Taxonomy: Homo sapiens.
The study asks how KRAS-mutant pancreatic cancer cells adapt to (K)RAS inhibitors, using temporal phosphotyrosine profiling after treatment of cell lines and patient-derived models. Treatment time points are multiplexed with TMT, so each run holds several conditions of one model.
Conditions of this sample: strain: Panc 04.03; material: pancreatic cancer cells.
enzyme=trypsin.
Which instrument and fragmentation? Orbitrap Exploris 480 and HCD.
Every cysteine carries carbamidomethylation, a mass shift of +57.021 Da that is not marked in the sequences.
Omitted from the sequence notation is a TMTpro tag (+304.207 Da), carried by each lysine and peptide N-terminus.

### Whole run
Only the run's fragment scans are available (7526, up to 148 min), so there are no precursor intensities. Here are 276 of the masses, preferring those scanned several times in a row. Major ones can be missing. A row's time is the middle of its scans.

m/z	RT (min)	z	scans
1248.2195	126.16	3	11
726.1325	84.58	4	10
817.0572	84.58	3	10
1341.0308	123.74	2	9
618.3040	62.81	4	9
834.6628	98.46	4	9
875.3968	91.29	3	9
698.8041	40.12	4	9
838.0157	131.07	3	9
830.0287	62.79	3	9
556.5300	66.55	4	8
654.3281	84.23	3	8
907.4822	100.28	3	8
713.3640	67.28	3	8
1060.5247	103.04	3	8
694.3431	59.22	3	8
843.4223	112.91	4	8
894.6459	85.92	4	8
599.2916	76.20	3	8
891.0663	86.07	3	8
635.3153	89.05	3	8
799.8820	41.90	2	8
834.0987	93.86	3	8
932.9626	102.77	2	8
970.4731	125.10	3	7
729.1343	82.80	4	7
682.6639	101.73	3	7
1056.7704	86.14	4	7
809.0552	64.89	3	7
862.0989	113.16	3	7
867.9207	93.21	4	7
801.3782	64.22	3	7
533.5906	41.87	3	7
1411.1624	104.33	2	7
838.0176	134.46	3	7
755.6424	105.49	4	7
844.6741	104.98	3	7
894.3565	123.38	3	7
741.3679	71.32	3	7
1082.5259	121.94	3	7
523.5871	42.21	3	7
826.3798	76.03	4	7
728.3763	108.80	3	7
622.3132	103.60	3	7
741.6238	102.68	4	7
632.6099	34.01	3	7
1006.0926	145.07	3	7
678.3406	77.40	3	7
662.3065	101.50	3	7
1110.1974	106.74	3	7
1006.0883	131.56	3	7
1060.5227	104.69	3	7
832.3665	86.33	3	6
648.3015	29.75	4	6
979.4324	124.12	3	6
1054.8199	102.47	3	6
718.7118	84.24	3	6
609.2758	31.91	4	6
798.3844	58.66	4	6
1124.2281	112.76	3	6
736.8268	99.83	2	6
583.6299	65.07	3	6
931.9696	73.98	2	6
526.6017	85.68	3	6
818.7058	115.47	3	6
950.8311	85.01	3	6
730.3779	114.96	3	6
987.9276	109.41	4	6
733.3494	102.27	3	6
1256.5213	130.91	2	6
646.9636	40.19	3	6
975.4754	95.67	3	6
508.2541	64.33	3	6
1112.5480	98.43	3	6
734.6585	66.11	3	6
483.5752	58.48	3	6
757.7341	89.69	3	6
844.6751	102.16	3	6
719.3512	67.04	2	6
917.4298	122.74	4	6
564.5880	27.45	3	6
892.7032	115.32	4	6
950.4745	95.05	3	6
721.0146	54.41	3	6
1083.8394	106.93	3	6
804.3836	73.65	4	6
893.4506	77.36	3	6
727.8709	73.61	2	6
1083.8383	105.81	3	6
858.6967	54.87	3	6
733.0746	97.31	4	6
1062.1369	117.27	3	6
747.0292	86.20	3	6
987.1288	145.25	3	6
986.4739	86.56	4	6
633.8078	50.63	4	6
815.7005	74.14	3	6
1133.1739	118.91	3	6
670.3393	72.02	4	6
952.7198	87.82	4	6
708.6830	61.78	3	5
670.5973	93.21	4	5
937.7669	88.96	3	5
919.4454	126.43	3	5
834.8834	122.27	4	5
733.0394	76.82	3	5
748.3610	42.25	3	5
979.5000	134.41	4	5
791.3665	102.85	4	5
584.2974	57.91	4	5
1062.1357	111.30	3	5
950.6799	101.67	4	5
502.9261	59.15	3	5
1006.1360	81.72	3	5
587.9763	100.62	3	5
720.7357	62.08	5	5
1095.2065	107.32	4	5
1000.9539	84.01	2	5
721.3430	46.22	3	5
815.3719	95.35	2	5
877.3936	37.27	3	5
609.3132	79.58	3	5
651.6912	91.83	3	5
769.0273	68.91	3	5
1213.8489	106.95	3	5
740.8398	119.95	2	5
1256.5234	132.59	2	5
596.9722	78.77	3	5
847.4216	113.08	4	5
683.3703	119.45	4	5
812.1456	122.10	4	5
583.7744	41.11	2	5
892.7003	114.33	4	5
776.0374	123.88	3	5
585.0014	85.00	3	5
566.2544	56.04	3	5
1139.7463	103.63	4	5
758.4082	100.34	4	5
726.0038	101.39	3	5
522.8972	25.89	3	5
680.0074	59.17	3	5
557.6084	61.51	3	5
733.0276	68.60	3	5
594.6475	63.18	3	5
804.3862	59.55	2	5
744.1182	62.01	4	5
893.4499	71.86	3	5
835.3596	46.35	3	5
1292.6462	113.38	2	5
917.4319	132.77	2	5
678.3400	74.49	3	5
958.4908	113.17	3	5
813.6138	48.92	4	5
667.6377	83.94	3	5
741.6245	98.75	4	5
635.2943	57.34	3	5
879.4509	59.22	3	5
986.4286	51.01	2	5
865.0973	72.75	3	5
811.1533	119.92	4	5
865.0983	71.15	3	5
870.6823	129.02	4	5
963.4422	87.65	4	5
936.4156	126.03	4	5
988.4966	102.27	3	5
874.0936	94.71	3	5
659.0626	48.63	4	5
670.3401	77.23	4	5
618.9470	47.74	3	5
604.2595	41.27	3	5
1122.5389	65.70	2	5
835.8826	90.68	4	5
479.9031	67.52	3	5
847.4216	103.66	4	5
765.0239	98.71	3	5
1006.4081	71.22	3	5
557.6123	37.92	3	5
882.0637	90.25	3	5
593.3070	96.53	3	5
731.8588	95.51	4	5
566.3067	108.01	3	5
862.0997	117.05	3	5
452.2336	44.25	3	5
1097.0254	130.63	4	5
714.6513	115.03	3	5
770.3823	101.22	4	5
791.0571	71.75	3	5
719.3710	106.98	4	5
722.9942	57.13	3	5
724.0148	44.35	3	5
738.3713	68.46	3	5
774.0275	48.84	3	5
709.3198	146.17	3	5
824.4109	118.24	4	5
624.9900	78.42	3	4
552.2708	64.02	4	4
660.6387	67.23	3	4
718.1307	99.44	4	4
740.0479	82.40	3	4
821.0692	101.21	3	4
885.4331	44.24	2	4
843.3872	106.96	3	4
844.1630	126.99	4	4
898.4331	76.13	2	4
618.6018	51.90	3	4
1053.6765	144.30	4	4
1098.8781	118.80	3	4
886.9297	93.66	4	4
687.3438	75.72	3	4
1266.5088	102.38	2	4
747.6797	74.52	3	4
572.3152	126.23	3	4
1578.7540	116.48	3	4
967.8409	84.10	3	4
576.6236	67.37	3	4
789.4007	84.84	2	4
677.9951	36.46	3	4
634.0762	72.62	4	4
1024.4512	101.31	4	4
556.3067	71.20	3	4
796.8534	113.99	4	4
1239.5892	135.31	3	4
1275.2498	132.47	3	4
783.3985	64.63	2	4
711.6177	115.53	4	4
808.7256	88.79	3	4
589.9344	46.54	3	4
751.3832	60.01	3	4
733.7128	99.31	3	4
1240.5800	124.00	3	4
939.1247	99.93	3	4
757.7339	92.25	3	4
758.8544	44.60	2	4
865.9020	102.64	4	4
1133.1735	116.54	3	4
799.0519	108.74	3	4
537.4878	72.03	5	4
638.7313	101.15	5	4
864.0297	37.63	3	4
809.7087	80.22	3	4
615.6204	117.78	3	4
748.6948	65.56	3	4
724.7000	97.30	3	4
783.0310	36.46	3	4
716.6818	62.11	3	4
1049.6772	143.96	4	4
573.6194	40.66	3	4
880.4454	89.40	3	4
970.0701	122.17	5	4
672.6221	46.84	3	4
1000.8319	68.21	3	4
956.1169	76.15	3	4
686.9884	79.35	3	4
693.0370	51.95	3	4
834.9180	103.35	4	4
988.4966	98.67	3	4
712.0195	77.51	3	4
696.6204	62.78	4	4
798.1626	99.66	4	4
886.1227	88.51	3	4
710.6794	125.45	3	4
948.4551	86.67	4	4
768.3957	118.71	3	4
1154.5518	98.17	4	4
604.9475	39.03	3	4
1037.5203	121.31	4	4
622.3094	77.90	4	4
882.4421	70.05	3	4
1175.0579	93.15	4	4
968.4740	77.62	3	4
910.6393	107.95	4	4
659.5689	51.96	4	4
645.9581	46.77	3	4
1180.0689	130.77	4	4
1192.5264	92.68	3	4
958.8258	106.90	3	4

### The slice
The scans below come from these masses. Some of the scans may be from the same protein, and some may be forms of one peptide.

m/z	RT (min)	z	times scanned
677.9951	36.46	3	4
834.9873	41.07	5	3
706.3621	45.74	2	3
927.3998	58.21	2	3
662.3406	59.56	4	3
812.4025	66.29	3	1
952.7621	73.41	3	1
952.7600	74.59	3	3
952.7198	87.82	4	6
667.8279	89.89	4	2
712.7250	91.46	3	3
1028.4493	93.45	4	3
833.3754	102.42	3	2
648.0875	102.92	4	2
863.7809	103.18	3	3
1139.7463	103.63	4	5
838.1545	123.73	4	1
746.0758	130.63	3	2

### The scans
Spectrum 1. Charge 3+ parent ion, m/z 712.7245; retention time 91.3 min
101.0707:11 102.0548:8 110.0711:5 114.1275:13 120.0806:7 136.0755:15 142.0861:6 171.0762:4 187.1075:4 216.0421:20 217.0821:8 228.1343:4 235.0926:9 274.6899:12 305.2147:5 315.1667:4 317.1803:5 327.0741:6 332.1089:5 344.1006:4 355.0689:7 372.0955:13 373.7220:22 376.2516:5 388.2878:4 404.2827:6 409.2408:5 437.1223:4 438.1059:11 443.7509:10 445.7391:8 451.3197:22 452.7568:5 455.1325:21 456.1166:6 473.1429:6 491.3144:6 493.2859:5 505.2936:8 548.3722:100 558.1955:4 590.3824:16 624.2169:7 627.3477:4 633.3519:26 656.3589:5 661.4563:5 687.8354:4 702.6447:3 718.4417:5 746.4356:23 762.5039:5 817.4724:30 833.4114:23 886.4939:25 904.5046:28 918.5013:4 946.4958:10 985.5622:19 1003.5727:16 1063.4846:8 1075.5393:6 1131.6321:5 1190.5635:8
Marked peaks: y1 at 451.3197, y2 at 548.3722, y2++ at 274.6899, y3 at 661.4563, y4 at 762.5039, b1 at 376.2516, b2 at 505.2936, b3 at 633.3519, b4 at 746.4356, b5 at 817.4724, b6 at 904.5046, b7 at 1003.5727, b8 at 1131.6321, b6-H2O at 886.4939, b7-H2O at 985.5622, a4 at 718.4417, int. SV at 187.1075, int. VQ at 228.1343, int. SVQ at 315.1667, int. QY[+79.9663]-CO at 344.1006, int. QY[+79.9663] at 372.0955, int. QY[+79.9663]T-H2O at 455.1325, int. QY[+79.9663]T at 473.1429, int. SVQY[+79.9663] at 558.1955, Q immonium at 101.0707, E immonium at 102.0548, Y immonium at 136.0755, Y(ph) immonium at 216.0421, tag ion at 305.2147
Matches: {"AEQLASVQY[+79.9663]TLPK": "99%"}

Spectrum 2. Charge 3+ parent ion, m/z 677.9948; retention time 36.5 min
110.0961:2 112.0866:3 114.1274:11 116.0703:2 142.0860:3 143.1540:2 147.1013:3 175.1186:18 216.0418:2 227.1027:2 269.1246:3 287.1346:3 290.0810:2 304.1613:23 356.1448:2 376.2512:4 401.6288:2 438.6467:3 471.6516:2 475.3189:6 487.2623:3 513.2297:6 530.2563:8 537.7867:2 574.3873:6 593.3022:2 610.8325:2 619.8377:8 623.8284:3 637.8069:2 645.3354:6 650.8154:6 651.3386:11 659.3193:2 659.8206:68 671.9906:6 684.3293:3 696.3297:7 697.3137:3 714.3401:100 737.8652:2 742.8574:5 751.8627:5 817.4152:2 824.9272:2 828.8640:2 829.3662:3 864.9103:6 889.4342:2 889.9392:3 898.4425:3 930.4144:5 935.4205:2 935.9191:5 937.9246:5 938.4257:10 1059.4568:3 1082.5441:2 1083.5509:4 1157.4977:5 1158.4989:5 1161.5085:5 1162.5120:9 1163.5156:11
Marked peaks: y1 at 175.1186, y2 at 304.1613, y4 at 530.2563, y6 at 714.3401, y7 at 829.3662, y8 at 930.4144, y9 at 1059.4568, y13++ at 828.8640, b1 at 376.2512, b2 at 475.3189, b3 at 574.3873, b4 at 817.4152, b5++ at 487.2623, b8++ at 659.8206, b10++ at 751.8627, b12++ at 864.9103, y2-NH3 at 287.1346, y4-NH3 at 513.2297, y6-H2O at 696.3297, y6-NH3 at 697.3137, b7-H2O++ at 593.3022, b8-H2O++ at 650.8154, b10-H2O++ at 742.8574, p-H3PO4+++ at 645.3354, p-H2O+++ at 671.9906, int. PE at 227.1027, int. PEE at 356.1448, R-NH3 immonium at 112.0866, Y(ph) immonium at 216.0418
Matches: {"AVVY[+79.9663]RETDPSPEER": "99%"}

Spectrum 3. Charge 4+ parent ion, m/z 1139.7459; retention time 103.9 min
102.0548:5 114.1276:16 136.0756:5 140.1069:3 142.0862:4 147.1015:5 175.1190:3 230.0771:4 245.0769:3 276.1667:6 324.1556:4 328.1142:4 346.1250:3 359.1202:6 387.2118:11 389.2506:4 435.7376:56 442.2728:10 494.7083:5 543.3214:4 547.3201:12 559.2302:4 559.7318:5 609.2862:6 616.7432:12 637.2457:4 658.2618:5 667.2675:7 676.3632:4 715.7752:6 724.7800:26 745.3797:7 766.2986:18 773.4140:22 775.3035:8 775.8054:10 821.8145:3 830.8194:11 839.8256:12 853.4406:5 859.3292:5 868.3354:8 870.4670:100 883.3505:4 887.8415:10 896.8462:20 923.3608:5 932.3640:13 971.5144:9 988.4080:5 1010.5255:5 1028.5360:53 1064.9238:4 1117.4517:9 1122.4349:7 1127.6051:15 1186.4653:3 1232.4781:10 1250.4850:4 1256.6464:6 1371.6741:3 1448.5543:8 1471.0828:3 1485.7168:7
Marked peaks: y1 at 175.1190, y2 at 276.1667, y3 at 389.2506, y5 at 547.3201, y6 at 676.3632, y7 at 773.4140, y7++ at 387.2118, y8 at 870.4670, y8++ at 435.7376, y9 at 971.5144, y10 at 1028.5360, y11 at 1127.6051, y12 at 1256.6464, y13 at 1371.6741, y14 at 1485.7168, b1 at 442.2728, b2 at 543.3214, b4 at 745.3797, b5 at 988.4080, b5++ at 494.7083, b6 at 1117.4517, b6++ at 559.2302, b7 at 1232.4781, b7++ at 616.7432, b8++ at 667.2675, b9 at 1448.5543, b9++ at 724.7800, b10++ at 775.3035, b11++ at 839.8256, b12++ at 868.3354, b13++ at 896.8462, b14++ at 932.3640, b19++ at 1250.4850, y8-NH3 at 853.4406, y10-H2O at 1010.5255, b8-H2O++ at 658.2618, b9-H2O++ at 715.7752, b10-H2O++ at 766.2986, b11-H2O++ at 830.8194, b12-H2O++ at 859.3292, b13-H2O++ at 887.8415, b14-H2O++ at 923.3608, b23-NH3++ at 1471.0828, int. ND at 230.0771, int. ED at 245.0769, int. PPE at 324.1556, int. EDT-H2O at 328.1142, int. EDT at 346.1250, int. NDE at 359.1202, E immonium at 102.0548, Y immonium at 136.0756, b6++ isotope at 559.7318, b10++ isotope at 775.8054
Matches: {"HTSDY[+79.9663]EDTDTEGGAYTDQELDETLNDEVGTPPESAITR": "99%"}

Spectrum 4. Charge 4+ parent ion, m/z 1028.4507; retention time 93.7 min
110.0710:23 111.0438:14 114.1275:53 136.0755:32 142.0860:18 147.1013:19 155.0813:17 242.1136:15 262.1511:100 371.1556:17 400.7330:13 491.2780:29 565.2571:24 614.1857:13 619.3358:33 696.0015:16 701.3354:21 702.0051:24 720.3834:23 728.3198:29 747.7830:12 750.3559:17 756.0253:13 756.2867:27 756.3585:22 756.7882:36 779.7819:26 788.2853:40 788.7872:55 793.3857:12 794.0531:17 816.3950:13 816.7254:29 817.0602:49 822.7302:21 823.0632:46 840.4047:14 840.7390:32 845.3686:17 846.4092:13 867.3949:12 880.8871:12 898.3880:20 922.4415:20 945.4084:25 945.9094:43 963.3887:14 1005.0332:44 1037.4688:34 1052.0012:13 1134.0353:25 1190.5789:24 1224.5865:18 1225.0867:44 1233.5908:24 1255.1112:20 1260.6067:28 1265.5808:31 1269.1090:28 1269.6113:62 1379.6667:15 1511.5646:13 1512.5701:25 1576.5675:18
Marked peaks: y2 at 262.1511, y5 at 565.2571, y6 at 728.3198, y13++ at 788.2853, b2 at 491.2780, b4 at 619.3358, b5 at 720.3834, b7 at 922.4415, b8 at 1037.4688, b10 at 1265.5808, b17+++ at 701.3354, b19+++ at 793.3857, y8-CH4SO at 898.3880, y13-CH4SO at 1511.5646, y13-CH4SO++ at 756.2867, b20-NH3++ at 1224.5865, int. PGS at 242.1136, int. PGSE at 371.1556, int. PGSEY[+79.9663] at 614.1857, H immonium at 110.0710, Y immonium at 136.0755, y13-CH4SO++ isotope at 756.7882, y13++ isotope at 788.7872, b20-NH3++ isotope at 1225.0867
Matches: {"ADGATSDDLDLHDDRLSYLSAPGSEY[+79.9663]SM[+15.9949]YSTDSR": "80%", "ADGATSDDLDLHDDRLSY[+79.9663]LSAPGSEYSM[+15.9949]YSTDSR": "5%"}
The doubt is over which residue is modified.

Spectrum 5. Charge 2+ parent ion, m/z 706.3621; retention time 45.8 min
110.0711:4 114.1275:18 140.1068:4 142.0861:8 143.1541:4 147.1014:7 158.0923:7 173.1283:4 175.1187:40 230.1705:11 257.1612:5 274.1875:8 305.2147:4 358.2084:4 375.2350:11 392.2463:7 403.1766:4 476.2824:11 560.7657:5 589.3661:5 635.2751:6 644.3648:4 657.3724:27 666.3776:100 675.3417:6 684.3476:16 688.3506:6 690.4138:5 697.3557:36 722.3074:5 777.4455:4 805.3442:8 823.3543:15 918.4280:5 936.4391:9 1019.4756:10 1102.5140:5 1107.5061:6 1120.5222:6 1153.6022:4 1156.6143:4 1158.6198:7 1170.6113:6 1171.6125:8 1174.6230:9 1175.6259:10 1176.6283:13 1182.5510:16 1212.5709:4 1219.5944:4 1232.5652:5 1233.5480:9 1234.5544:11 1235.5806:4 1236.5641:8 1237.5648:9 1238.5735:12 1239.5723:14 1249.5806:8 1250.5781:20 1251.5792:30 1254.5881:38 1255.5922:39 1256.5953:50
Marked peaks: y1 at 175.1187, y2 at 274.1875, y3 at 375.2350, y4 at 476.2824, y5 at 589.3661, y6 at 690.4138, y7 at 777.4455, b1 at 392.2463, b2 at 635.2751, b3 at 722.3074, b4 at 823.3543, b5 at 936.4391, y1-NH3 at 158.0923, y2-NH3 at 257.1612, y3-NH3 at 358.2084, b4-H2O at 805.3442, b5-H2O at 918.4280, b6-H2O at 1019.4756, b7-H2O at 1120.5222, b8-H2O at 1219.5944, p-H3PO4++ at 657.3724, p-H2O++ at 697.3557, tag ion at 305.2147
Matches: {"SY[+79.9663]STLTTVR": "99%"}

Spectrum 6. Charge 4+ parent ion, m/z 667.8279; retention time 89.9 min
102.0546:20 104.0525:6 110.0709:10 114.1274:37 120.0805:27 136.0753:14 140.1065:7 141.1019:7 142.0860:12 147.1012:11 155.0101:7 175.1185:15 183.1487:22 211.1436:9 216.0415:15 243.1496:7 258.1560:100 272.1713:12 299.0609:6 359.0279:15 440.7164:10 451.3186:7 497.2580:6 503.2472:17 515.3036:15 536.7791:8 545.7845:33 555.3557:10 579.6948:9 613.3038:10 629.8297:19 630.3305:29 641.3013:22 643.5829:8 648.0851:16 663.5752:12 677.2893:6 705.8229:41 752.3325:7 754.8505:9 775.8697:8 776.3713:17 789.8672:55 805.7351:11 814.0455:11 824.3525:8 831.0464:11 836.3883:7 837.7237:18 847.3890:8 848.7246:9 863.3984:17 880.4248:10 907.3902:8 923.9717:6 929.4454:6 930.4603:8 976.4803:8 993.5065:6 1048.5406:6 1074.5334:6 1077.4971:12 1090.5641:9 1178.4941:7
Marked peaks: y1 at 175.1185, y2 at 272.1713, y4 at 515.3036, y4++ at 258.1560, y5 at 630.3305, y7 at 880.4248, y7++ at 440.7164, y8 at 993.5065, y8++ at 497.2580, y9 at 1090.5641, y9++ at 545.7845, y11++ at 629.8297, b3 at 752.3325, b5++ at 503.2472, b7++ at 641.3013, b8++ at 705.8229, b10++ at 789.8672, b15++ at 1077.4971, y5-NH3 at 613.3038, y6-NH3 at 776.3713, y7-NH3 at 863.3984, y8-NH3 at 976.4803, y9-H2O++ at 536.7791, b13-H2O++ at 929.4454, p-NH3++++ at 663.5752, int. PL-CO at 183.1487, int. PL at 211.1436, E immonium at 102.0546, F immonium at 120.0805, Y immonium at 136.0753, Y(ph) immonium at 216.0415
Matches: {"GY[+79.9663]FPRFEEPAPLSYDSRPR": "99%"}

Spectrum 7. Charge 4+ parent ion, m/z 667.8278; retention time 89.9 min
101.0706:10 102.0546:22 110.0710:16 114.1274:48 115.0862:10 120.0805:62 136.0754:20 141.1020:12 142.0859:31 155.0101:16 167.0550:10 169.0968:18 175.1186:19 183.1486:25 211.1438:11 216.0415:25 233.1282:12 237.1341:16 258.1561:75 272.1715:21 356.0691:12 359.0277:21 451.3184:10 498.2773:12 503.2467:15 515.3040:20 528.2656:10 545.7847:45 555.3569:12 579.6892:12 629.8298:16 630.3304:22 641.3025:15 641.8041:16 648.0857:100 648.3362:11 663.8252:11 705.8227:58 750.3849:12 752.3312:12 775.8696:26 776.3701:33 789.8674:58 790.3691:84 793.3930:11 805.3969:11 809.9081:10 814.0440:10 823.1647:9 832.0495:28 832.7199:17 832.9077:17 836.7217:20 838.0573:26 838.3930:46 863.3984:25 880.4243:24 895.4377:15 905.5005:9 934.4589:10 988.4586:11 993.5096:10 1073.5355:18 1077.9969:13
The same precursor as scan 6 and at about the same time. Recurring here: scan 6's y2, y4, y4++, y5, y7, y8, y9++ and y11++.
Marked peaks: y1 at 175.1186, y2 at 272.1715, y4 at 515.3040, y4++ at 258.1561, y5 at 630.3304, y6 at 793.3930, y7 at 880.4243, y8 at 993.5096, y9++ at 545.7847, y11++ at 629.8298, b3 at 752.3312, b5++ at 503.2467, b7++ at 641.3025, b8++ at 705.8227, b10++ at 789.8674, b11++ at 838.3930, y4-NH3 at 498.2773, y6-NH3 at 776.3701, y7-NH3 at 863.3984, y9-NH3 at 1073.5355, b5-NH3 at 988.4586, int. PA-CO at 141.1020, int. PA at 169.0968, int. PL-CO at 183.1486, int. PL at 211.1438, E immonium at 102.0546, F immonium at 120.0805, Y immonium at 136.0754, Y(ph) immonium at 216.0415, b7++ isotope at 641.8041, b10++ isotope at 790.3691
Matches: {"GY[+79.9663]FPRFEEPAPLSYDSRPR": "99%"}

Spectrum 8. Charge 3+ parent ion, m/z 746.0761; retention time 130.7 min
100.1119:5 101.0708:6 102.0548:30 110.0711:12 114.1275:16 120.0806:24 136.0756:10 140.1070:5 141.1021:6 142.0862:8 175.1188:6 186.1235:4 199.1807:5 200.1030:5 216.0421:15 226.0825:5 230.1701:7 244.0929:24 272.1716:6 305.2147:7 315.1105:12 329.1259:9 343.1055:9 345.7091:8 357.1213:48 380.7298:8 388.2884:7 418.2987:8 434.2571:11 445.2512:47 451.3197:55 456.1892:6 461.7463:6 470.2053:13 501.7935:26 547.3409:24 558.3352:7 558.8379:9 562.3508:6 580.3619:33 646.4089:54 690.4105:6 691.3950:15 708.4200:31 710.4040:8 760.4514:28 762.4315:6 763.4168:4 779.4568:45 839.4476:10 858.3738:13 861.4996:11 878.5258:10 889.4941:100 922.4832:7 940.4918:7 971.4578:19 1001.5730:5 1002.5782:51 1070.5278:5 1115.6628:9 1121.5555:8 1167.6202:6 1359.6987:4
Marked peaks: y1 at 451.3197, y2 at 580.3619, y3 at 708.4200, y4 at 779.4568, y5 at 878.5258, y6 at 1121.5555, b1 at 434.2571, b2 at 547.3409, b3 at 646.4089, b4 at 760.4514, b5 at 889.4941, b6 at 1002.5782, b7 at 1115.6628, y2-H2O at 562.3508, y3-H2O at 690.4105, y3-NH3 at 691.3950, y3-H2O++ at 345.7091, y4-NH3 at 762.4315, y5-NH3 at 861.4996, int. AQ at 200.1030, int. NE-H2O at 226.0825, int. NE at 244.0929, int. Y[+79.9663]V-CO at 315.1105, int. IY[+79.9663]-CO at 329.1259, int. Y[+79.9663]V at 343.1055, int. IY[+79.9663] at 357.1213, int. IY[+79.9663]V at 456.1892, int. IIY[+79.9663] at 470.2053, Q immonium at 101.0708, E immonium at 102.0548, Y immonium at 136.0756, Y(ph) immonium at 216.0421, tag ion at 305.2147
Matches: {"ELVNEIIY[+79.9663]VAQEK": "99%"}

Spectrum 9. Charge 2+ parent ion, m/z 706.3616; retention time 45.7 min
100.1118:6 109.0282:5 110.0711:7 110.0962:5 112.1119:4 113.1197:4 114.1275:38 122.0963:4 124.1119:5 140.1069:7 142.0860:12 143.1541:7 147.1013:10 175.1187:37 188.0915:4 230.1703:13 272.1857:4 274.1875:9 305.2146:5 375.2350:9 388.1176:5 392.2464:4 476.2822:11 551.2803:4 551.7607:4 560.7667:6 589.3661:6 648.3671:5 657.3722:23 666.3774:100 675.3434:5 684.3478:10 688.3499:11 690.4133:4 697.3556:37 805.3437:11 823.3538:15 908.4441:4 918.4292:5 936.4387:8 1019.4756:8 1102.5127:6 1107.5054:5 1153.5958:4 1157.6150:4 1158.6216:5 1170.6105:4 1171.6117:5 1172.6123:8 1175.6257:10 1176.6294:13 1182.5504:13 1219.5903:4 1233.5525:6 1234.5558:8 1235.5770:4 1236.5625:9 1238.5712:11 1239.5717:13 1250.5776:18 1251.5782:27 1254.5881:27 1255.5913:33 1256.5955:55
Same precursor as scan 5 and at about the same time. The peaks in common include that scan's b4, b5, y1, y2, y3, y4, y5 and y6.
Marked peaks: y1 at 175.1187, y2 at 274.1875, y3 at 375.2350, y4 at 476.2822, y5 at 589.3661, y6 at 690.4133, b1 at 392.2464, b4 at 823.3538, b5 at 936.4387, b4-H2O at 805.3437, b5-H2O at 918.4292, b6-H2O at 1019.4756, b8-H2O at 1219.5903, a5 at 908.4441, p-H3PO4++ at 657.3722, p-H2O++ at 697.3556, tag ion at 305.2146
Matches: {"SY[+79.9663]STLTTVR": "99%"}

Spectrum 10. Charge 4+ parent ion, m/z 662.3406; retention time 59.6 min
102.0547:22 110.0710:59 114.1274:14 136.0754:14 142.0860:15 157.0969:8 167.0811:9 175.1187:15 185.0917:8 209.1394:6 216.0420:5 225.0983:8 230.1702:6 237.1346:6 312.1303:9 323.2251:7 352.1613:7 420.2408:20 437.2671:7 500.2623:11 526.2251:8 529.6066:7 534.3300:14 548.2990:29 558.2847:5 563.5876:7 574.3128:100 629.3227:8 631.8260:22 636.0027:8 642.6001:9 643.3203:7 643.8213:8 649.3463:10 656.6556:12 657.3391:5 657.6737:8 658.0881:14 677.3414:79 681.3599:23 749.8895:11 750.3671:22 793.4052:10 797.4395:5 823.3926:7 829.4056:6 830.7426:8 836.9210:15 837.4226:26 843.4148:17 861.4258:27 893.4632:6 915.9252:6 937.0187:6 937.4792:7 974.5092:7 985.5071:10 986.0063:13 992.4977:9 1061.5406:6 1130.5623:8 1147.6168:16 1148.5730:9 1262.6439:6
Marked peaks: y1 at 175.1187, y6 at 1147.6168, y6++ at 574.3128, y7 at 1262.6439, y7++ at 631.8260, y8++ at 681.3599, y9++ at 749.8895, y9+++ at 500.2623, y10++ at 793.4052, y11++ at 836.9210, y11+++ at 558.2847, y12++ at 893.4632, y14++ at 985.5071, y14+++ at 657.3391, b1 at 420.2408, b2 at 548.2990, b3 at 677.3414, b5 at 861.4258, b6 at 974.5092, b7 at 1061.5406, b8 at 1148.5730, b9++ at 643.3203, b11++ at 750.3671, b5-H2O at 843.4148, b8-H2O at 1130.5623, a3 at 649.3463, p-NH3++++ at 658.0881, int. PS-CO at 157.0969, int. PS-H2O at 167.0811, int. PS at 185.0917, int. HV-CO at 209.1394, int. SH at 225.0983, int. HV at 237.1346, int. SSH at 312.1303, int. HVD at 352.1613, E immonium at 102.0547, H immonium at 110.0710, Y immonium at 136.0754, Y(ph) immonium at 216.0420, b9++ isotope at 643.8213, y14+++ isotope at 657.6737, y11++ isotope at 837.4226, y14++ isotope at 986.0063
Matches: {"DQEPSLSSHVDPTKVY[+79.9663]R": "99%"}

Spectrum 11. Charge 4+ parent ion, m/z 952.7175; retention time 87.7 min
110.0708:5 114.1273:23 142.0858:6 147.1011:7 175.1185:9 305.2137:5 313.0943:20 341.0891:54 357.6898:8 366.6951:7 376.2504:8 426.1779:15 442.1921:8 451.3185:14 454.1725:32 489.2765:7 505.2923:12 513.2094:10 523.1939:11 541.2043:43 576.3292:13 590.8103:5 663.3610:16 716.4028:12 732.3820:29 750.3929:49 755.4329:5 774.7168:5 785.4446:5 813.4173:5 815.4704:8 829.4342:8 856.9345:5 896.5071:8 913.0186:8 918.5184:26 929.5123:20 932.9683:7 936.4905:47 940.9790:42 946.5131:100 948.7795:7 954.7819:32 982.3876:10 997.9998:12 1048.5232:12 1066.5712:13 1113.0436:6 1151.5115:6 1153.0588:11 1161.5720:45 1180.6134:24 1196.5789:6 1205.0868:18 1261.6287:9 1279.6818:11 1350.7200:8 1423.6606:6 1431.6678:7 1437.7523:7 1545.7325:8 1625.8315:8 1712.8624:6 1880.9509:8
Marked peaks: y1 at 175.1185, y4 at 489.2765, y6 at 716.4028, y7 at 815.4704, y8 at 929.5123, y9 at 1066.5712, y10 at 1180.6134, y10++ at 590.8103, y11 at 1279.6818, y12 at 1350.7200, y13 at 1437.7523, y15 at 1625.8315, y15++ at 813.4173, y16 at 1712.8624, y16++ at 856.9345, y18 at 1880.9509, y18++ at 940.9790, y19++ at 997.9998, y20++ at 1048.5232, y21++ at 1113.0436, y22++ at 1161.5720, y22+++ at 774.7168, y23++ at 1205.0868, y24++ at 1261.6287, y26++ at 1431.6678, y26+++ at 954.7819, b1 at 376.2504, b2 at 505.2923, b3 at 576.3292, b4 at 663.3610, b5 at 750.3929, b7 at 946.5131, y22-NH3++ at 1153.0588, y23-NH3++ at 1196.5789, b5-H2O at 732.3820, b6-H2O at 829.4342, a7 at 918.5184, int. PY[+79.9663]-CO at 313.0943, int. PY[+79.9663] at 341.0891, int. PETN at 442.1921, int. PY[+79.9663]L at 454.1725, int. PY[+79.9663]LS at 541.2043, H immonium at 110.0708, tag ion at 305.2137
Matches: {"AEASSPVPY[+79.9663]LSPETNPASSTSAVNHNVNLTNVR": "99%"}

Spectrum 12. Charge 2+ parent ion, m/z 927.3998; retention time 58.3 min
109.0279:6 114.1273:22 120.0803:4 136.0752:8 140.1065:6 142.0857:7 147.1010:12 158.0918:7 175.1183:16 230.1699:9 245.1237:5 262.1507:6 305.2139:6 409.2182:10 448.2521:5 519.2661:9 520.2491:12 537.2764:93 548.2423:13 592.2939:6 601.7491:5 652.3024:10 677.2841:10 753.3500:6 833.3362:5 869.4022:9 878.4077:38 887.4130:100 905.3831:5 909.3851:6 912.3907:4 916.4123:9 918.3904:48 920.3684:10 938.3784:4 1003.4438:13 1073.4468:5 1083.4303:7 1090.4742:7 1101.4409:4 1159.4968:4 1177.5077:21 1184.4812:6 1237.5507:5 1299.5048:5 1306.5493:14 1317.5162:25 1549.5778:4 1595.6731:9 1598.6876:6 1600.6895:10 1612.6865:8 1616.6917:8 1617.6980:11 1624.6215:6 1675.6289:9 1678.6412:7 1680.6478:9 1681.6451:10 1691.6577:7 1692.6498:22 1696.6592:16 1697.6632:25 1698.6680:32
Marked peaks: y1 at 175.1183, y2 at 262.1507, y3 at 409.2182, y4 at 537.2764, y5 at 652.3024, y6 at 753.3500, y7 at 916.4123, y8 at 1003.4438, y9 at 1090.4742, y10 at 1177.5077, y11 at 1306.5493, b1 at 548.2423, b2 at 677.2841, b5 at 938.3784, b6 at 1101.4409, b8 at 1317.5162, y1-NH3 at 158.0918, y2-NH3 at 245.1237, y4-H2O at 519.2661, y9-NH3 at 1073.4468, y10-H2O at 1159.4968, b4-H2O at 833.3362, b5-H2O at 920.3684, b6-H2O at 1083.4303, b7-H2O at 1184.4812, b8-H2O at 1299.5048, a1 at 520.2491, p-H3PO4++ at 878.4077, p-H2O++ at 918.3904, F immonium at 120.0803, Y immonium at 136.0752, tag ion at 305.2139
Matches: {"Y[+79.9663]ESSSYTDQFSR": "99%"}

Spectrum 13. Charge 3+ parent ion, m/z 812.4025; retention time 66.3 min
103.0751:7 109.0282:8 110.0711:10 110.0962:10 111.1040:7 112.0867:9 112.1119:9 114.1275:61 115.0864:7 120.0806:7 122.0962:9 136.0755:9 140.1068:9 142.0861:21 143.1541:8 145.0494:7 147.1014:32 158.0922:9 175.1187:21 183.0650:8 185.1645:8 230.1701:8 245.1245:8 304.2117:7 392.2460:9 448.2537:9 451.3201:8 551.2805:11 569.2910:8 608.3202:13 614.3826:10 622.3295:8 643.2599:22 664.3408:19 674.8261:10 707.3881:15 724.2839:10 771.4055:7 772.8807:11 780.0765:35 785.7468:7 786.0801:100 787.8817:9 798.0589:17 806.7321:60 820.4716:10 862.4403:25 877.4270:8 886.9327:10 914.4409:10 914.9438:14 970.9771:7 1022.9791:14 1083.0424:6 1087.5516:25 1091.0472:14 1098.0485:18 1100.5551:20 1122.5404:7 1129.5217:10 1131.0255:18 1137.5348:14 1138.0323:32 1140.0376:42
Marked peaks: y1 at 175.1187, y6 at 664.3408, y8 at 862.4403, y10 at 1087.5516, y11++ at 622.3295, y15++ at 914.4409, b1 at 392.2460, b3 at 608.3202, b4 at 707.3881, b5 at 820.4716, b8++ at 674.8261, y1-NH3 at 158.0922, y2-NH3 at 245.1245, b12-H2O++ at 877.4270, p-NH3+++ at 806.7321, R-NH3 immonium at 112.0867, F immonium at 120.0806, Y immonium at 136.0755, y15++ isotope at 914.9438
Matches: {"SSEVLY[+79.9663]ERPQPTPAFSSR": "99%"}

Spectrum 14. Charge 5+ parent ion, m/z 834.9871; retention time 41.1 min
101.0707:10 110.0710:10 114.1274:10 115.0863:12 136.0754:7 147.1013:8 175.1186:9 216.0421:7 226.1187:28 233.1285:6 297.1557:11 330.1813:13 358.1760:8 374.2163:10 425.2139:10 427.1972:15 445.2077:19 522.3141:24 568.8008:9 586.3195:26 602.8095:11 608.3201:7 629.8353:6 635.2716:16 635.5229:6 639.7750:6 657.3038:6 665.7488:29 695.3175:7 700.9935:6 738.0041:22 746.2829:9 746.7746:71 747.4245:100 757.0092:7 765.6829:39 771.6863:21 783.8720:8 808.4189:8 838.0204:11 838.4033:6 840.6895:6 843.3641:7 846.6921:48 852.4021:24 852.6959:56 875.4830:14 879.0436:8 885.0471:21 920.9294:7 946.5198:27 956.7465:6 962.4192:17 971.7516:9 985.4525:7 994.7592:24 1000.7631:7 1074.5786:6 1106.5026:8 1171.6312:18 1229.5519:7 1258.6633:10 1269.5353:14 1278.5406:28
Marked peaks: y1 at 175.1186, y4 at 522.3141, y6 at 747.4245, y6++ at 374.2163, y7 at 875.4830, y8 at 946.5198, y9 at 1074.5786, y10 at 1171.6312, y10++ at 586.3195, y11 at 1258.6633, y11++ at 629.8353, y14++ at 808.4189, b3 at 608.3201, b8++ at 602.8095, b12++ at 783.8720, b13++ at 852.4021, b14++ at 920.9294, b15++ at 985.4525, b15+++ at 657.3038, b16+++ at 695.3175, b17++ at 1106.5026, b17+++ at 738.0041, b18+++ at 771.6863, b19++ at 1278.5406, b19+++ at 852.6959, b20+++ at 885.0471, b22+++ at 971.7516, b23+++ at 1000.7631, b19-H2O++ at 1269.5353, int. PQ at 226.1187, int. PQA at 297.1557, int. PPY at 358.1760, int. PQAQ at 425.2139, int. PPYS at 445.2077, Q immonium at 101.0707, H immonium at 110.0710, Y immonium at 136.0754, Y(ph) immonium at 216.0421
Matches: {"SSEPVREDSSGMHHENQTY[+79.9663]PPYSPQAQPQPIHR": "98%"}

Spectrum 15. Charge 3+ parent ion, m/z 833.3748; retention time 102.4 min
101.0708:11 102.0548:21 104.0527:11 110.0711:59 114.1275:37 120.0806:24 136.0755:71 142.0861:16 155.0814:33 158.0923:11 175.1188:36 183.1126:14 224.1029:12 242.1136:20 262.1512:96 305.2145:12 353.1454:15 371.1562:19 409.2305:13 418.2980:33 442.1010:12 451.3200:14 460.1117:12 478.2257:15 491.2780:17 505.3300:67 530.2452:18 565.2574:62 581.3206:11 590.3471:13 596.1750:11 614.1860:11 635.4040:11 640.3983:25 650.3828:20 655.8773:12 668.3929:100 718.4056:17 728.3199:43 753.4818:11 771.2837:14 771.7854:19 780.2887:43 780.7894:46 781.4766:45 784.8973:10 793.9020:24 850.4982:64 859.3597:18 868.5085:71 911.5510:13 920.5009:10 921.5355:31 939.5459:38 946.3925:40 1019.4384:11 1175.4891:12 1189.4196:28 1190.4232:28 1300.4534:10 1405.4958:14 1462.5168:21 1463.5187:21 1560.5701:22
Marked peaks: y1 at 175.1188, y2 at 262.1512, y4 at 478.2257, y5 at 565.2574, y6 at 728.3199, y7 at 859.3597, y8 at 946.3925, y9 at 1189.4196, y11 at 1405.4958, y12 at 1462.5168, y13++ at 780.2887, b1 at 418.2980, b2 at 505.3300, b3 at 668.3929, b4 at 781.4766, b5 at 868.5085, b6 at 939.5459, y1-NH3 at 158.0923, y10-H2O at 1300.4534, y13-H2O++ at 771.2837, b3-H2O at 650.3828, b5-H2O at 850.4982, b6-H2O at 921.5355, a3 at 640.3983, a4 at 753.4818, a6 at 911.5510, int. PG at 155.0814, int. PGS-H2O at 224.1029, int. PGS at 242.1136, int. PGSE at 371.1562, int. SEY[+79.9663]-H2O at 442.1010, int. SEY[+79.9663] at 460.1117, int. PGSEY[+79.9663] at 614.1860, E immonium at 102.0548, M immonium at 104.0527, Y immonium at 136.0755, tag ion at 305.2145, y13-H2O++ isotope at 771.7854, y13++ isotope at 780.7894, y9 isotope at 1190.4232, y12 isotope at 1463.5187
Matches: {"LSYLSAPGSEY[+79.9663]SMYSTDSR": "99%"}

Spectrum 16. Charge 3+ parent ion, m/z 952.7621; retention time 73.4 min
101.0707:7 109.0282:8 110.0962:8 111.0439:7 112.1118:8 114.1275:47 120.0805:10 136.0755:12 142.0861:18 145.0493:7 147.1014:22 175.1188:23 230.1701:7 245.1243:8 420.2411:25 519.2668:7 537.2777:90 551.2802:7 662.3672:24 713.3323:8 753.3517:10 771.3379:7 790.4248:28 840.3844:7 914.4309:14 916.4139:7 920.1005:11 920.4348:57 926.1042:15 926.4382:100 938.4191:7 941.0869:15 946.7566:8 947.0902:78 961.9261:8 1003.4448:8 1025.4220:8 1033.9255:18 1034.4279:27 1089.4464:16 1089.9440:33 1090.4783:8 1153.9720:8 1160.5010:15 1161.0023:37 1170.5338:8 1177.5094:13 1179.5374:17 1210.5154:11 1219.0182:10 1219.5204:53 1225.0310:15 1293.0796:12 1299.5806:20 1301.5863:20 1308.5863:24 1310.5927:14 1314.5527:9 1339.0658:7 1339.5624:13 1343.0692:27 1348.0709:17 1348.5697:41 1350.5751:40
Compared with scan 12, the neutral mass is about 1002.48 Da heavier. The peaks in common include that scan's y1, y4, y6, y7, y8, y9 and y10.
Marked peaks: y1 at 175.1188, y4 at 537.2777, y6 at 753.3517, y7 at 916.4139, y8 at 1003.4448, y9 at 1090.4783, y10 at 1177.5094, y16++ at 1033.9255, y19++ at 1219.0182, b1 at 420.2411, b3 at 662.3672, b4 at 790.4248, b10++ at 840.3844, b16++ at 1160.5010, y2-NH3 at 245.1243, y4-H2O at 519.2668, y16-NH3++ at 1025.4220, y17-NH3++ at 1089.4464, y18-NH3++ at 1153.9720, y19-NH3++ at 1210.5154, b13-H2O++ at 961.9261, p-H3PO4+++ at 920.1005, p-H2O+++ at 946.7566, p-NH3+++ at 947.0902, Q immonium at 101.0707, F immonium at 120.0805, Y immonium at 136.0755, y16++ isotope at 1034.4279, y17-NH3++ isotope at 1089.9440, b16++ isotope at 1161.0023
Matches: {"DLEQPTY[+79.9663]RYESSSYTDQFSR": "55%", "DLEQPTYRY[+79.9663]ESSSYTDQFSR": "40%"}
The doubt is over which residue is modified.

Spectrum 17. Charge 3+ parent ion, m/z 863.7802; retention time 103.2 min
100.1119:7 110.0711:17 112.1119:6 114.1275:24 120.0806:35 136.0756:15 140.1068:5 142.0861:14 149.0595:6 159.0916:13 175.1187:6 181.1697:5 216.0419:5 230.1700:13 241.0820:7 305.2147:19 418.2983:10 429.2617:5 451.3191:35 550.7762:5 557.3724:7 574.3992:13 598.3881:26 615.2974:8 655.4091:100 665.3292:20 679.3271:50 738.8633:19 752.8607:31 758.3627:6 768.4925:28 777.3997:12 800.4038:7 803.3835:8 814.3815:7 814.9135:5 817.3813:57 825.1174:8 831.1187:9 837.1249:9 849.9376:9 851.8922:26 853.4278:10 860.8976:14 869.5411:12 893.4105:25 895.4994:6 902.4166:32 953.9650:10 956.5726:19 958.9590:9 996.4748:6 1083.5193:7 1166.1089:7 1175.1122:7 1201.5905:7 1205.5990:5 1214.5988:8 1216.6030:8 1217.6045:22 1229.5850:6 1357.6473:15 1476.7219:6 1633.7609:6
Marked peaks: y1 at 451.3191, y2 at 598.3881, y3 at 655.4091, y4 at 768.4925, y5 at 869.5411, y6 at 956.5726, b1 at 418.2983, b2 at 574.3992, b5++ at 429.2617, b6++ at 550.7762, b7 at 1229.5850, b7++ at 615.2974, b8 at 1357.6473, b8++ at 679.3271, b9++ at 752.8607, b10 at 1633.7609, b10++ at 817.3813, b11++ at 860.8976, b14++ at 996.4748, b2-NH3 at 557.3724, b6-NH3 at 1083.5193, b11-H2O++ at 851.8922, b12-H2O++ at 902.4166, b13-H2O++ at 958.9590, a7 at 1201.5905, p-H3PO4+++ at 831.1187, F immonium at 120.0806, Y immonium at 136.0756, Y(ph) immonium at 216.0419, tag ion at 305.2147
Matches: {"IRPGEY[+79.9663]EQFESTIGFK": "99%"}

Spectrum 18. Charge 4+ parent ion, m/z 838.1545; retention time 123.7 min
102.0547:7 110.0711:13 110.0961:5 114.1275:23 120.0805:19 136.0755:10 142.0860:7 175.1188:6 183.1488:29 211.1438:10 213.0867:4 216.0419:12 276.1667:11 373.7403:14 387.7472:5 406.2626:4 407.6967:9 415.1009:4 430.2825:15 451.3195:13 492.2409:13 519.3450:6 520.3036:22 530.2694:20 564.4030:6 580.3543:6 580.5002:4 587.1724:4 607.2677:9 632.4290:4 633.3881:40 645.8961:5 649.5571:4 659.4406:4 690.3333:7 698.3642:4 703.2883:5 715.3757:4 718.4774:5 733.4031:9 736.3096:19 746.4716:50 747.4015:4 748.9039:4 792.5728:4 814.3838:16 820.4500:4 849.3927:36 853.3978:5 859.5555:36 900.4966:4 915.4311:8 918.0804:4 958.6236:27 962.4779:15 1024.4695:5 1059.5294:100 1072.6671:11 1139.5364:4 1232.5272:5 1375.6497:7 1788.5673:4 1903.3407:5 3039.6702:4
Marked peaks: y1 at 175.1188, y2 at 276.1667, y4 at 492.2409, y5 at 607.2677, y6 at 736.3096, y7 at 849.3927, y8 at 962.4779, y9 at 1059.5294, y9++ at 530.2694, y12 at 1375.6497, b2 at 520.3036, b3 at 633.3881, b4 at 746.4716, b5 at 859.5555, b6 at 958.6236, b7 at 1072.6671, a4 at 718.4774, int. PL-CO at 183.1488, int. PL at 211.1438, int. NY[+79.9663]G at 415.1009, E immonium at 102.0547, Y immonium at 136.0755, Y(ph) immonium at 216.0419
Matches: {"SQLLLVNSTQDNNY[+79.9663]GCVPLLEDSETR": "90%", "SQLLLVNST[+79.9663]QDNNYGCVPLLEDSETR": "5%"}
The doubt is over which residue is modified.

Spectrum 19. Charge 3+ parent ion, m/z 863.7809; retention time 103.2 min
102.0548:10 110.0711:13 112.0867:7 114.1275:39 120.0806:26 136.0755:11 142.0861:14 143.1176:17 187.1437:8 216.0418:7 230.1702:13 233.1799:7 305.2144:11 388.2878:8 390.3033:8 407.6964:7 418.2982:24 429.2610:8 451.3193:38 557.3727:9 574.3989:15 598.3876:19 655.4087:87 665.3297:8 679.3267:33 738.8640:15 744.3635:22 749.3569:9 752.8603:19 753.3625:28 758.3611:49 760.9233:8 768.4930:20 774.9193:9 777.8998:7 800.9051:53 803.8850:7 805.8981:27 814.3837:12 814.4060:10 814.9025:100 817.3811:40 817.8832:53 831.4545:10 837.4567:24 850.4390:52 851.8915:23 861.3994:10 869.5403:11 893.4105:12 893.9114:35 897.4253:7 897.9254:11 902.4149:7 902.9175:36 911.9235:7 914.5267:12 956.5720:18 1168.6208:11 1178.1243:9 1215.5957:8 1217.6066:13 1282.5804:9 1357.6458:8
The same precursor as scan 17 and at about the same time. Shared peaks include scan 17's b9++, b10++, y1, y2, y3, y4, y5 and y6.
Marked peaks: y1 at 451.3193, y2 at 598.3876, y3 at 655.4087, y4 at 768.4930, y5 at 869.5403, y6 at 956.5720, b1 at 418.2982, b2 at 574.3989, b5++ at 429.2610, b8 at 1357.6458, b8++ at 679.3267, b9++ at 752.8603, b10++ at 817.3811, b2-NH3 at 557.3727, b11-H2O++ at 851.8915, b12-H2O++ at 902.4149, a1 at 390.3033, E immonium at 102.0548, R-NH3 immonium at 112.0867, F immonium at 120.0806, Y immonium at 136.0755, Y(ph) immonium at 216.0418, tag ion at 305.2144, b9++ isotope at 753.3625, b10++ isotope at 817.8832
Matches: {"IRPGEY[+79.9663]EQFESTIGFK": "99%"}

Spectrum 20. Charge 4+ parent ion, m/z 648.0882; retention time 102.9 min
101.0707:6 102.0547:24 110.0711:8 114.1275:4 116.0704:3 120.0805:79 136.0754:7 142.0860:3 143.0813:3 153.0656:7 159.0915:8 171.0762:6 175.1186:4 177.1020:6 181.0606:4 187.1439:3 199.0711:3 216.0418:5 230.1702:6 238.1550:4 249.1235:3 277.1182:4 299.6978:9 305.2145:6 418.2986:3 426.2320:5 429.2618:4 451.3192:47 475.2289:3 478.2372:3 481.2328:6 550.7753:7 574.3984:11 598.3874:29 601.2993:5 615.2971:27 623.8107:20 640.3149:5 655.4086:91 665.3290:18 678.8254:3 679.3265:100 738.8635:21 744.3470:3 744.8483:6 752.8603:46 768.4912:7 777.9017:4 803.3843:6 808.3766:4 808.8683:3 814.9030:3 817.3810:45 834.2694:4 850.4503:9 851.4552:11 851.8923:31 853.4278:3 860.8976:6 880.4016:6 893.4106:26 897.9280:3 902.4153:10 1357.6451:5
Same neutral mass as scan 19, in a different charge state and at about the same time. Recurring here: scan 19's b8, b8++, b9++, b10++, y1, y2, y3 and y4.
Marked peaks: y1 at 451.3192, y2 at 598.3874, y2++ at 299.6978, y3 at 655.4086, y4 at 768.4912, b1 at 418.2986, b2 at 574.3984, b5++ at 429.2618, b6++ at 550.7753, b7++ at 615.2971, b8 at 1357.6451, b8++ at 679.3265, b9++ at 752.8603, b10++ at 817.3810, b11++ at 860.8976, b9-NH3++ at 744.3470, b10-H2O++ at 808.3766, b10-NH3++ at 808.8683, b11-H2O++ at 851.8923, b12-H2O++ at 902.4153, int. FE-CO at 249.1235, int. FE at 277.1182, Q immonium at 101.0707, E immonium at 102.0547, F immonium at 120.0805, Y immonium at 136.0754, Y(ph) immonium at 216.0418, tag ion at 305.2145
Matches: {"IRPGEY[+79.9663]EQFESTIGFK": "99%"}

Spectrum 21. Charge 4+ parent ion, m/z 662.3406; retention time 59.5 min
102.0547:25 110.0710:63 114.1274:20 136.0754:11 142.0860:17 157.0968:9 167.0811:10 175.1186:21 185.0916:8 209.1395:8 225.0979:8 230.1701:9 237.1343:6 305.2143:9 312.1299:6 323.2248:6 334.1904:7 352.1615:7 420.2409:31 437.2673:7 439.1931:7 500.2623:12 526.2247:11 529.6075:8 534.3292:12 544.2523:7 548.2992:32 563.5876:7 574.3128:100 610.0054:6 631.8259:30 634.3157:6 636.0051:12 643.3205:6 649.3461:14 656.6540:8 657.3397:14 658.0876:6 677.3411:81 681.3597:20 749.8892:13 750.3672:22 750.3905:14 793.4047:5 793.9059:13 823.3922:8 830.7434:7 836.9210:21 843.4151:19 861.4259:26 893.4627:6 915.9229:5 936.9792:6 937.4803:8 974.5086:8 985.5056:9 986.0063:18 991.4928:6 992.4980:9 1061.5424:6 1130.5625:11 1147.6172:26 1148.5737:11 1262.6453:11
The same precursor as scan 10 and at about the same time. Recurring here: that scan's y8++, y9++, y9+++, y10++, y11++, y12++, y14++ and y14+++.
Marked peaks: y1 at 175.1186, y6 at 1147.6172, y6++ at 574.3128, y7 at 1262.6453, y7++ at 631.8259, y8++ at 681.3597, y9++ at 749.8892, y9+++ at 500.2623, y10++ at 793.4047, y11++ at 836.9210, y12++ at 893.4627, y13++ at 936.9792, y14++ at 985.5056, y14+++ at 657.3397, b1 at 420.2409, b2 at 548.2992, b3 at 677.3411, b5 at 861.4259, b6 at 974.5086, b7 at 1061.5424, b8 at 1148.5737, b9++ at 643.3205, b11++ at 750.3672, b5-H2O at 843.4151, b8-H2O at 1130.5625, b9-H2O++ at 634.3157, a3 at 649.3461, p-NH3++++ at 658.0876, int. PS-CO at 157.0968, int. PS-H2O at 167.0811, int. PS at 185.0916, int. HV-CO at 209.1395, int. SH at 225.0979, int. HV at 237.1343, int. SSH at 312.1299, int. HVD at 352.1615, int. SHVD at 439.1931, E immonium at 102.0547, H immonium at 110.0710, Y immonium at 136.0754, tag ion at 305.2143, y9++ isotope at 750.3905, y13++ isotope at 937.4803, y14++ isotope at 986.0063
Matches: {"DQEPSLSSHVDPTKVY[+79.9663]R": "99%"}

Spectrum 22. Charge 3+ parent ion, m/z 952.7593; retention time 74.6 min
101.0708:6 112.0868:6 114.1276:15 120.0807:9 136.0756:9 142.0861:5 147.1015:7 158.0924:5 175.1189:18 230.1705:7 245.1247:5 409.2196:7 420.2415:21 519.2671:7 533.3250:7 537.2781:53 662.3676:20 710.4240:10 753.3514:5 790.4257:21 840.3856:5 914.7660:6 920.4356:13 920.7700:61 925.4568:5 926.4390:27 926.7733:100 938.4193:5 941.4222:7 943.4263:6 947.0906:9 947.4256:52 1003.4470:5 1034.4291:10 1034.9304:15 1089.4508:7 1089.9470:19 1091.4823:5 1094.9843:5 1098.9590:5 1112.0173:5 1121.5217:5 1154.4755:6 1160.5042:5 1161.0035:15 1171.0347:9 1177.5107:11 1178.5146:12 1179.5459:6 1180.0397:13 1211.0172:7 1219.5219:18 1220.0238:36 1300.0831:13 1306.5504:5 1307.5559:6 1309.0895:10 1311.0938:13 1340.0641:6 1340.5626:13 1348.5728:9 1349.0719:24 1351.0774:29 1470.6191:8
Relative to scan 12, this peptide measures about 1002.47 Da heavier. The peaks in common include that scan's y1, y3, y4, y6, y8, y10 and y11.
Marked peaks: y1 at 175.1189, y3 at 409.2196, y4 at 537.2781, y6 at 753.3514, y8 at 1003.4470, y10 at 1177.5107, y11 at 1306.5504, b1 at 420.2415, b2 at 533.3250, b3 at 662.3676, b4 at 790.4257, b10++ at 840.3856, b16++ at 1160.5042, y1-NH3 at 158.0924, y2-NH3 at 245.1247, y4-H2O at 519.2671, y17-NH3++ at 1089.4508, p-NH3+++ at 947.0906, Q immonium at 101.0708, R-NH3 immonium at 112.0868, F immonium at 120.0807, Y immonium at 136.0756, y10 isotope at 1178.5146, y11 isotope at 1307.5559
Matches: {"DLEQPTY[+79.9663]RYESSSYTDQFSR": "60%", "DLEQPTYRY[+79.9663]ESSSYTDQFSR": "35%"}
The doubt is over which residue is modified.

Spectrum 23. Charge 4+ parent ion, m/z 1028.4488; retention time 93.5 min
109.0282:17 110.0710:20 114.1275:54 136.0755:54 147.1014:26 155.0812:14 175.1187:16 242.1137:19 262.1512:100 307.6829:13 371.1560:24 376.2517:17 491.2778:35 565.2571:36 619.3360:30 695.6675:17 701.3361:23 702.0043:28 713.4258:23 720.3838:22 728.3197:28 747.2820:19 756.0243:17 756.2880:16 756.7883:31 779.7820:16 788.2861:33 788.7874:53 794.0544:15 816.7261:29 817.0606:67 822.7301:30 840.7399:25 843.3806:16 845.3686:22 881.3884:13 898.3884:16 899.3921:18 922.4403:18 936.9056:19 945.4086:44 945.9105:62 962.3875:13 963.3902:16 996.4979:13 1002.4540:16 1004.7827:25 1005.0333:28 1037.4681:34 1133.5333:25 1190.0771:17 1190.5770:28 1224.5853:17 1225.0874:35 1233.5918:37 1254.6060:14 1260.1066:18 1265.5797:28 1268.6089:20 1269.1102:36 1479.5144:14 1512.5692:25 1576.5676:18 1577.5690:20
Compared with scan 15, the neutral mass is about 1612.66 Da heavier. Recurring here: that scan's y1, y2, y5 and y6.
Marked peaks: y1 at 175.1187, y2 at 262.1512, y5 at 565.2571, y6 at 728.3197, y8 at 962.3875, y13++ at 788.2861, b1 at 376.2517, b2 at 491.2778, b4 at 619.3360, b5 at 720.3838, b7 at 922.4403, b8 at 1037.4681, b10 at 1265.5797, b17+++ at 701.3361, b21++ at 1268.6089, y8-CH4SO at 898.3884, y13-CH4SO++ at 756.2880, b20-NH3++ at 1224.5853, int. PGS at 242.1137, int. PGSE at 371.1560, H immonium at 110.0710, Y immonium at 136.0755, y13++ isotope at 788.7874, y8-CH4SO isotope at 899.3921, b20-NH3++ isotope at 1225.0874, b21++ isotope at 1269.1102
Matches: {"ADGATSDDLDLHDDRLSYLSAPGSEY[+79.9663]SM[+15.9949]YSTDSR": "85%"}

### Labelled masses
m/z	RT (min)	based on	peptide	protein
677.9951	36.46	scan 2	AVVY[+79.9663]RETDPSPEER	EPB41L1
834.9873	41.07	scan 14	SSEPVREDSSGMHHENQTY[+79.9663]PPYSPQAQPQPIHR	TJP1
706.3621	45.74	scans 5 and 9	SY[+79.9663]STLTTVR	NECTIN4
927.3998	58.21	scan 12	Y[+79.9663]ESSSYTDQFSR	TJP1
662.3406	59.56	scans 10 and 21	DQEPSLSSHVDPTKVY[+79.9663]R	TJP1
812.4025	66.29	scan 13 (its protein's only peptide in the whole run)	SSEVLY[+79.9663]ERPQPTPAFSSR	CCDC120 (rests on one peptide)
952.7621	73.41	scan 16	DLEQPTY[+79.9663]RYESSSYTDQFSR (site uncertain)	TJP1
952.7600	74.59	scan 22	DLEQPTY[+79.9663]RYESSSYTDQFSR (site uncertain)	TJP1
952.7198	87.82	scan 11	AEASSPVPY[+79.9663]LSPETNPASSTSAVNHNVNLTNVR	TJP1
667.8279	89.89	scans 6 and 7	GY[+79.9663]FPRFEEPAPLSYDSRPR	TJP1
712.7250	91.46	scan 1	AEQLASVQY[+79.9663]TLPK	TJP1
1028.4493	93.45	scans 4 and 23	ADGATSDDLDLHDDRLSYLSAPGSEY[+79.9663]SM[+15.9949]YSTDSR	TJP1
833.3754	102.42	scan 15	LSYLSAPGSEY[+79.9663]SMYSTDSR	TJP1
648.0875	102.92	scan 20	IRPGEY[+79.9663]EQFESTIGFK	EPB41L1
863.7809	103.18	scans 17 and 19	IRPGEY[+79.9663]EQFESTIGFK	EPB41L1
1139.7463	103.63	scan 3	HTSDY[+79.9663]EDTDTEGGAYTDQELDETLNDEVGTPPESAITR	TJP1
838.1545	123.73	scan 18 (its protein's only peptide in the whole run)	SQLLLVNSTQDNNY[+79.9663]GCVPLLEDSETR (site uncertain)	TANK (rests on one peptide)
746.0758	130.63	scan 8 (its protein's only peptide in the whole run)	ELVNEIIY[+79.9663]VAQEK	CRYBG3 (rests on one peptide)

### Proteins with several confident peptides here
- Scans 1, 3, 4, 6, 7, 10, 11, 12, 14, 15, 16, 21, 22 and 23: 10 peptides of Tight junction protein 1 (TJP1, Q07157). These scans cover residues 580-592, 805-909, 923-955, 988-1004, 1053-1072 and 1127-1145 of its 1748 residues.
- Scans 2, 17, 19 and 20: 2 peptides of Band 4.1-like protein 1 (EPB41L1, Q9H4G0). These scans cover residues 338-353 and 861-874 of its 881 residues.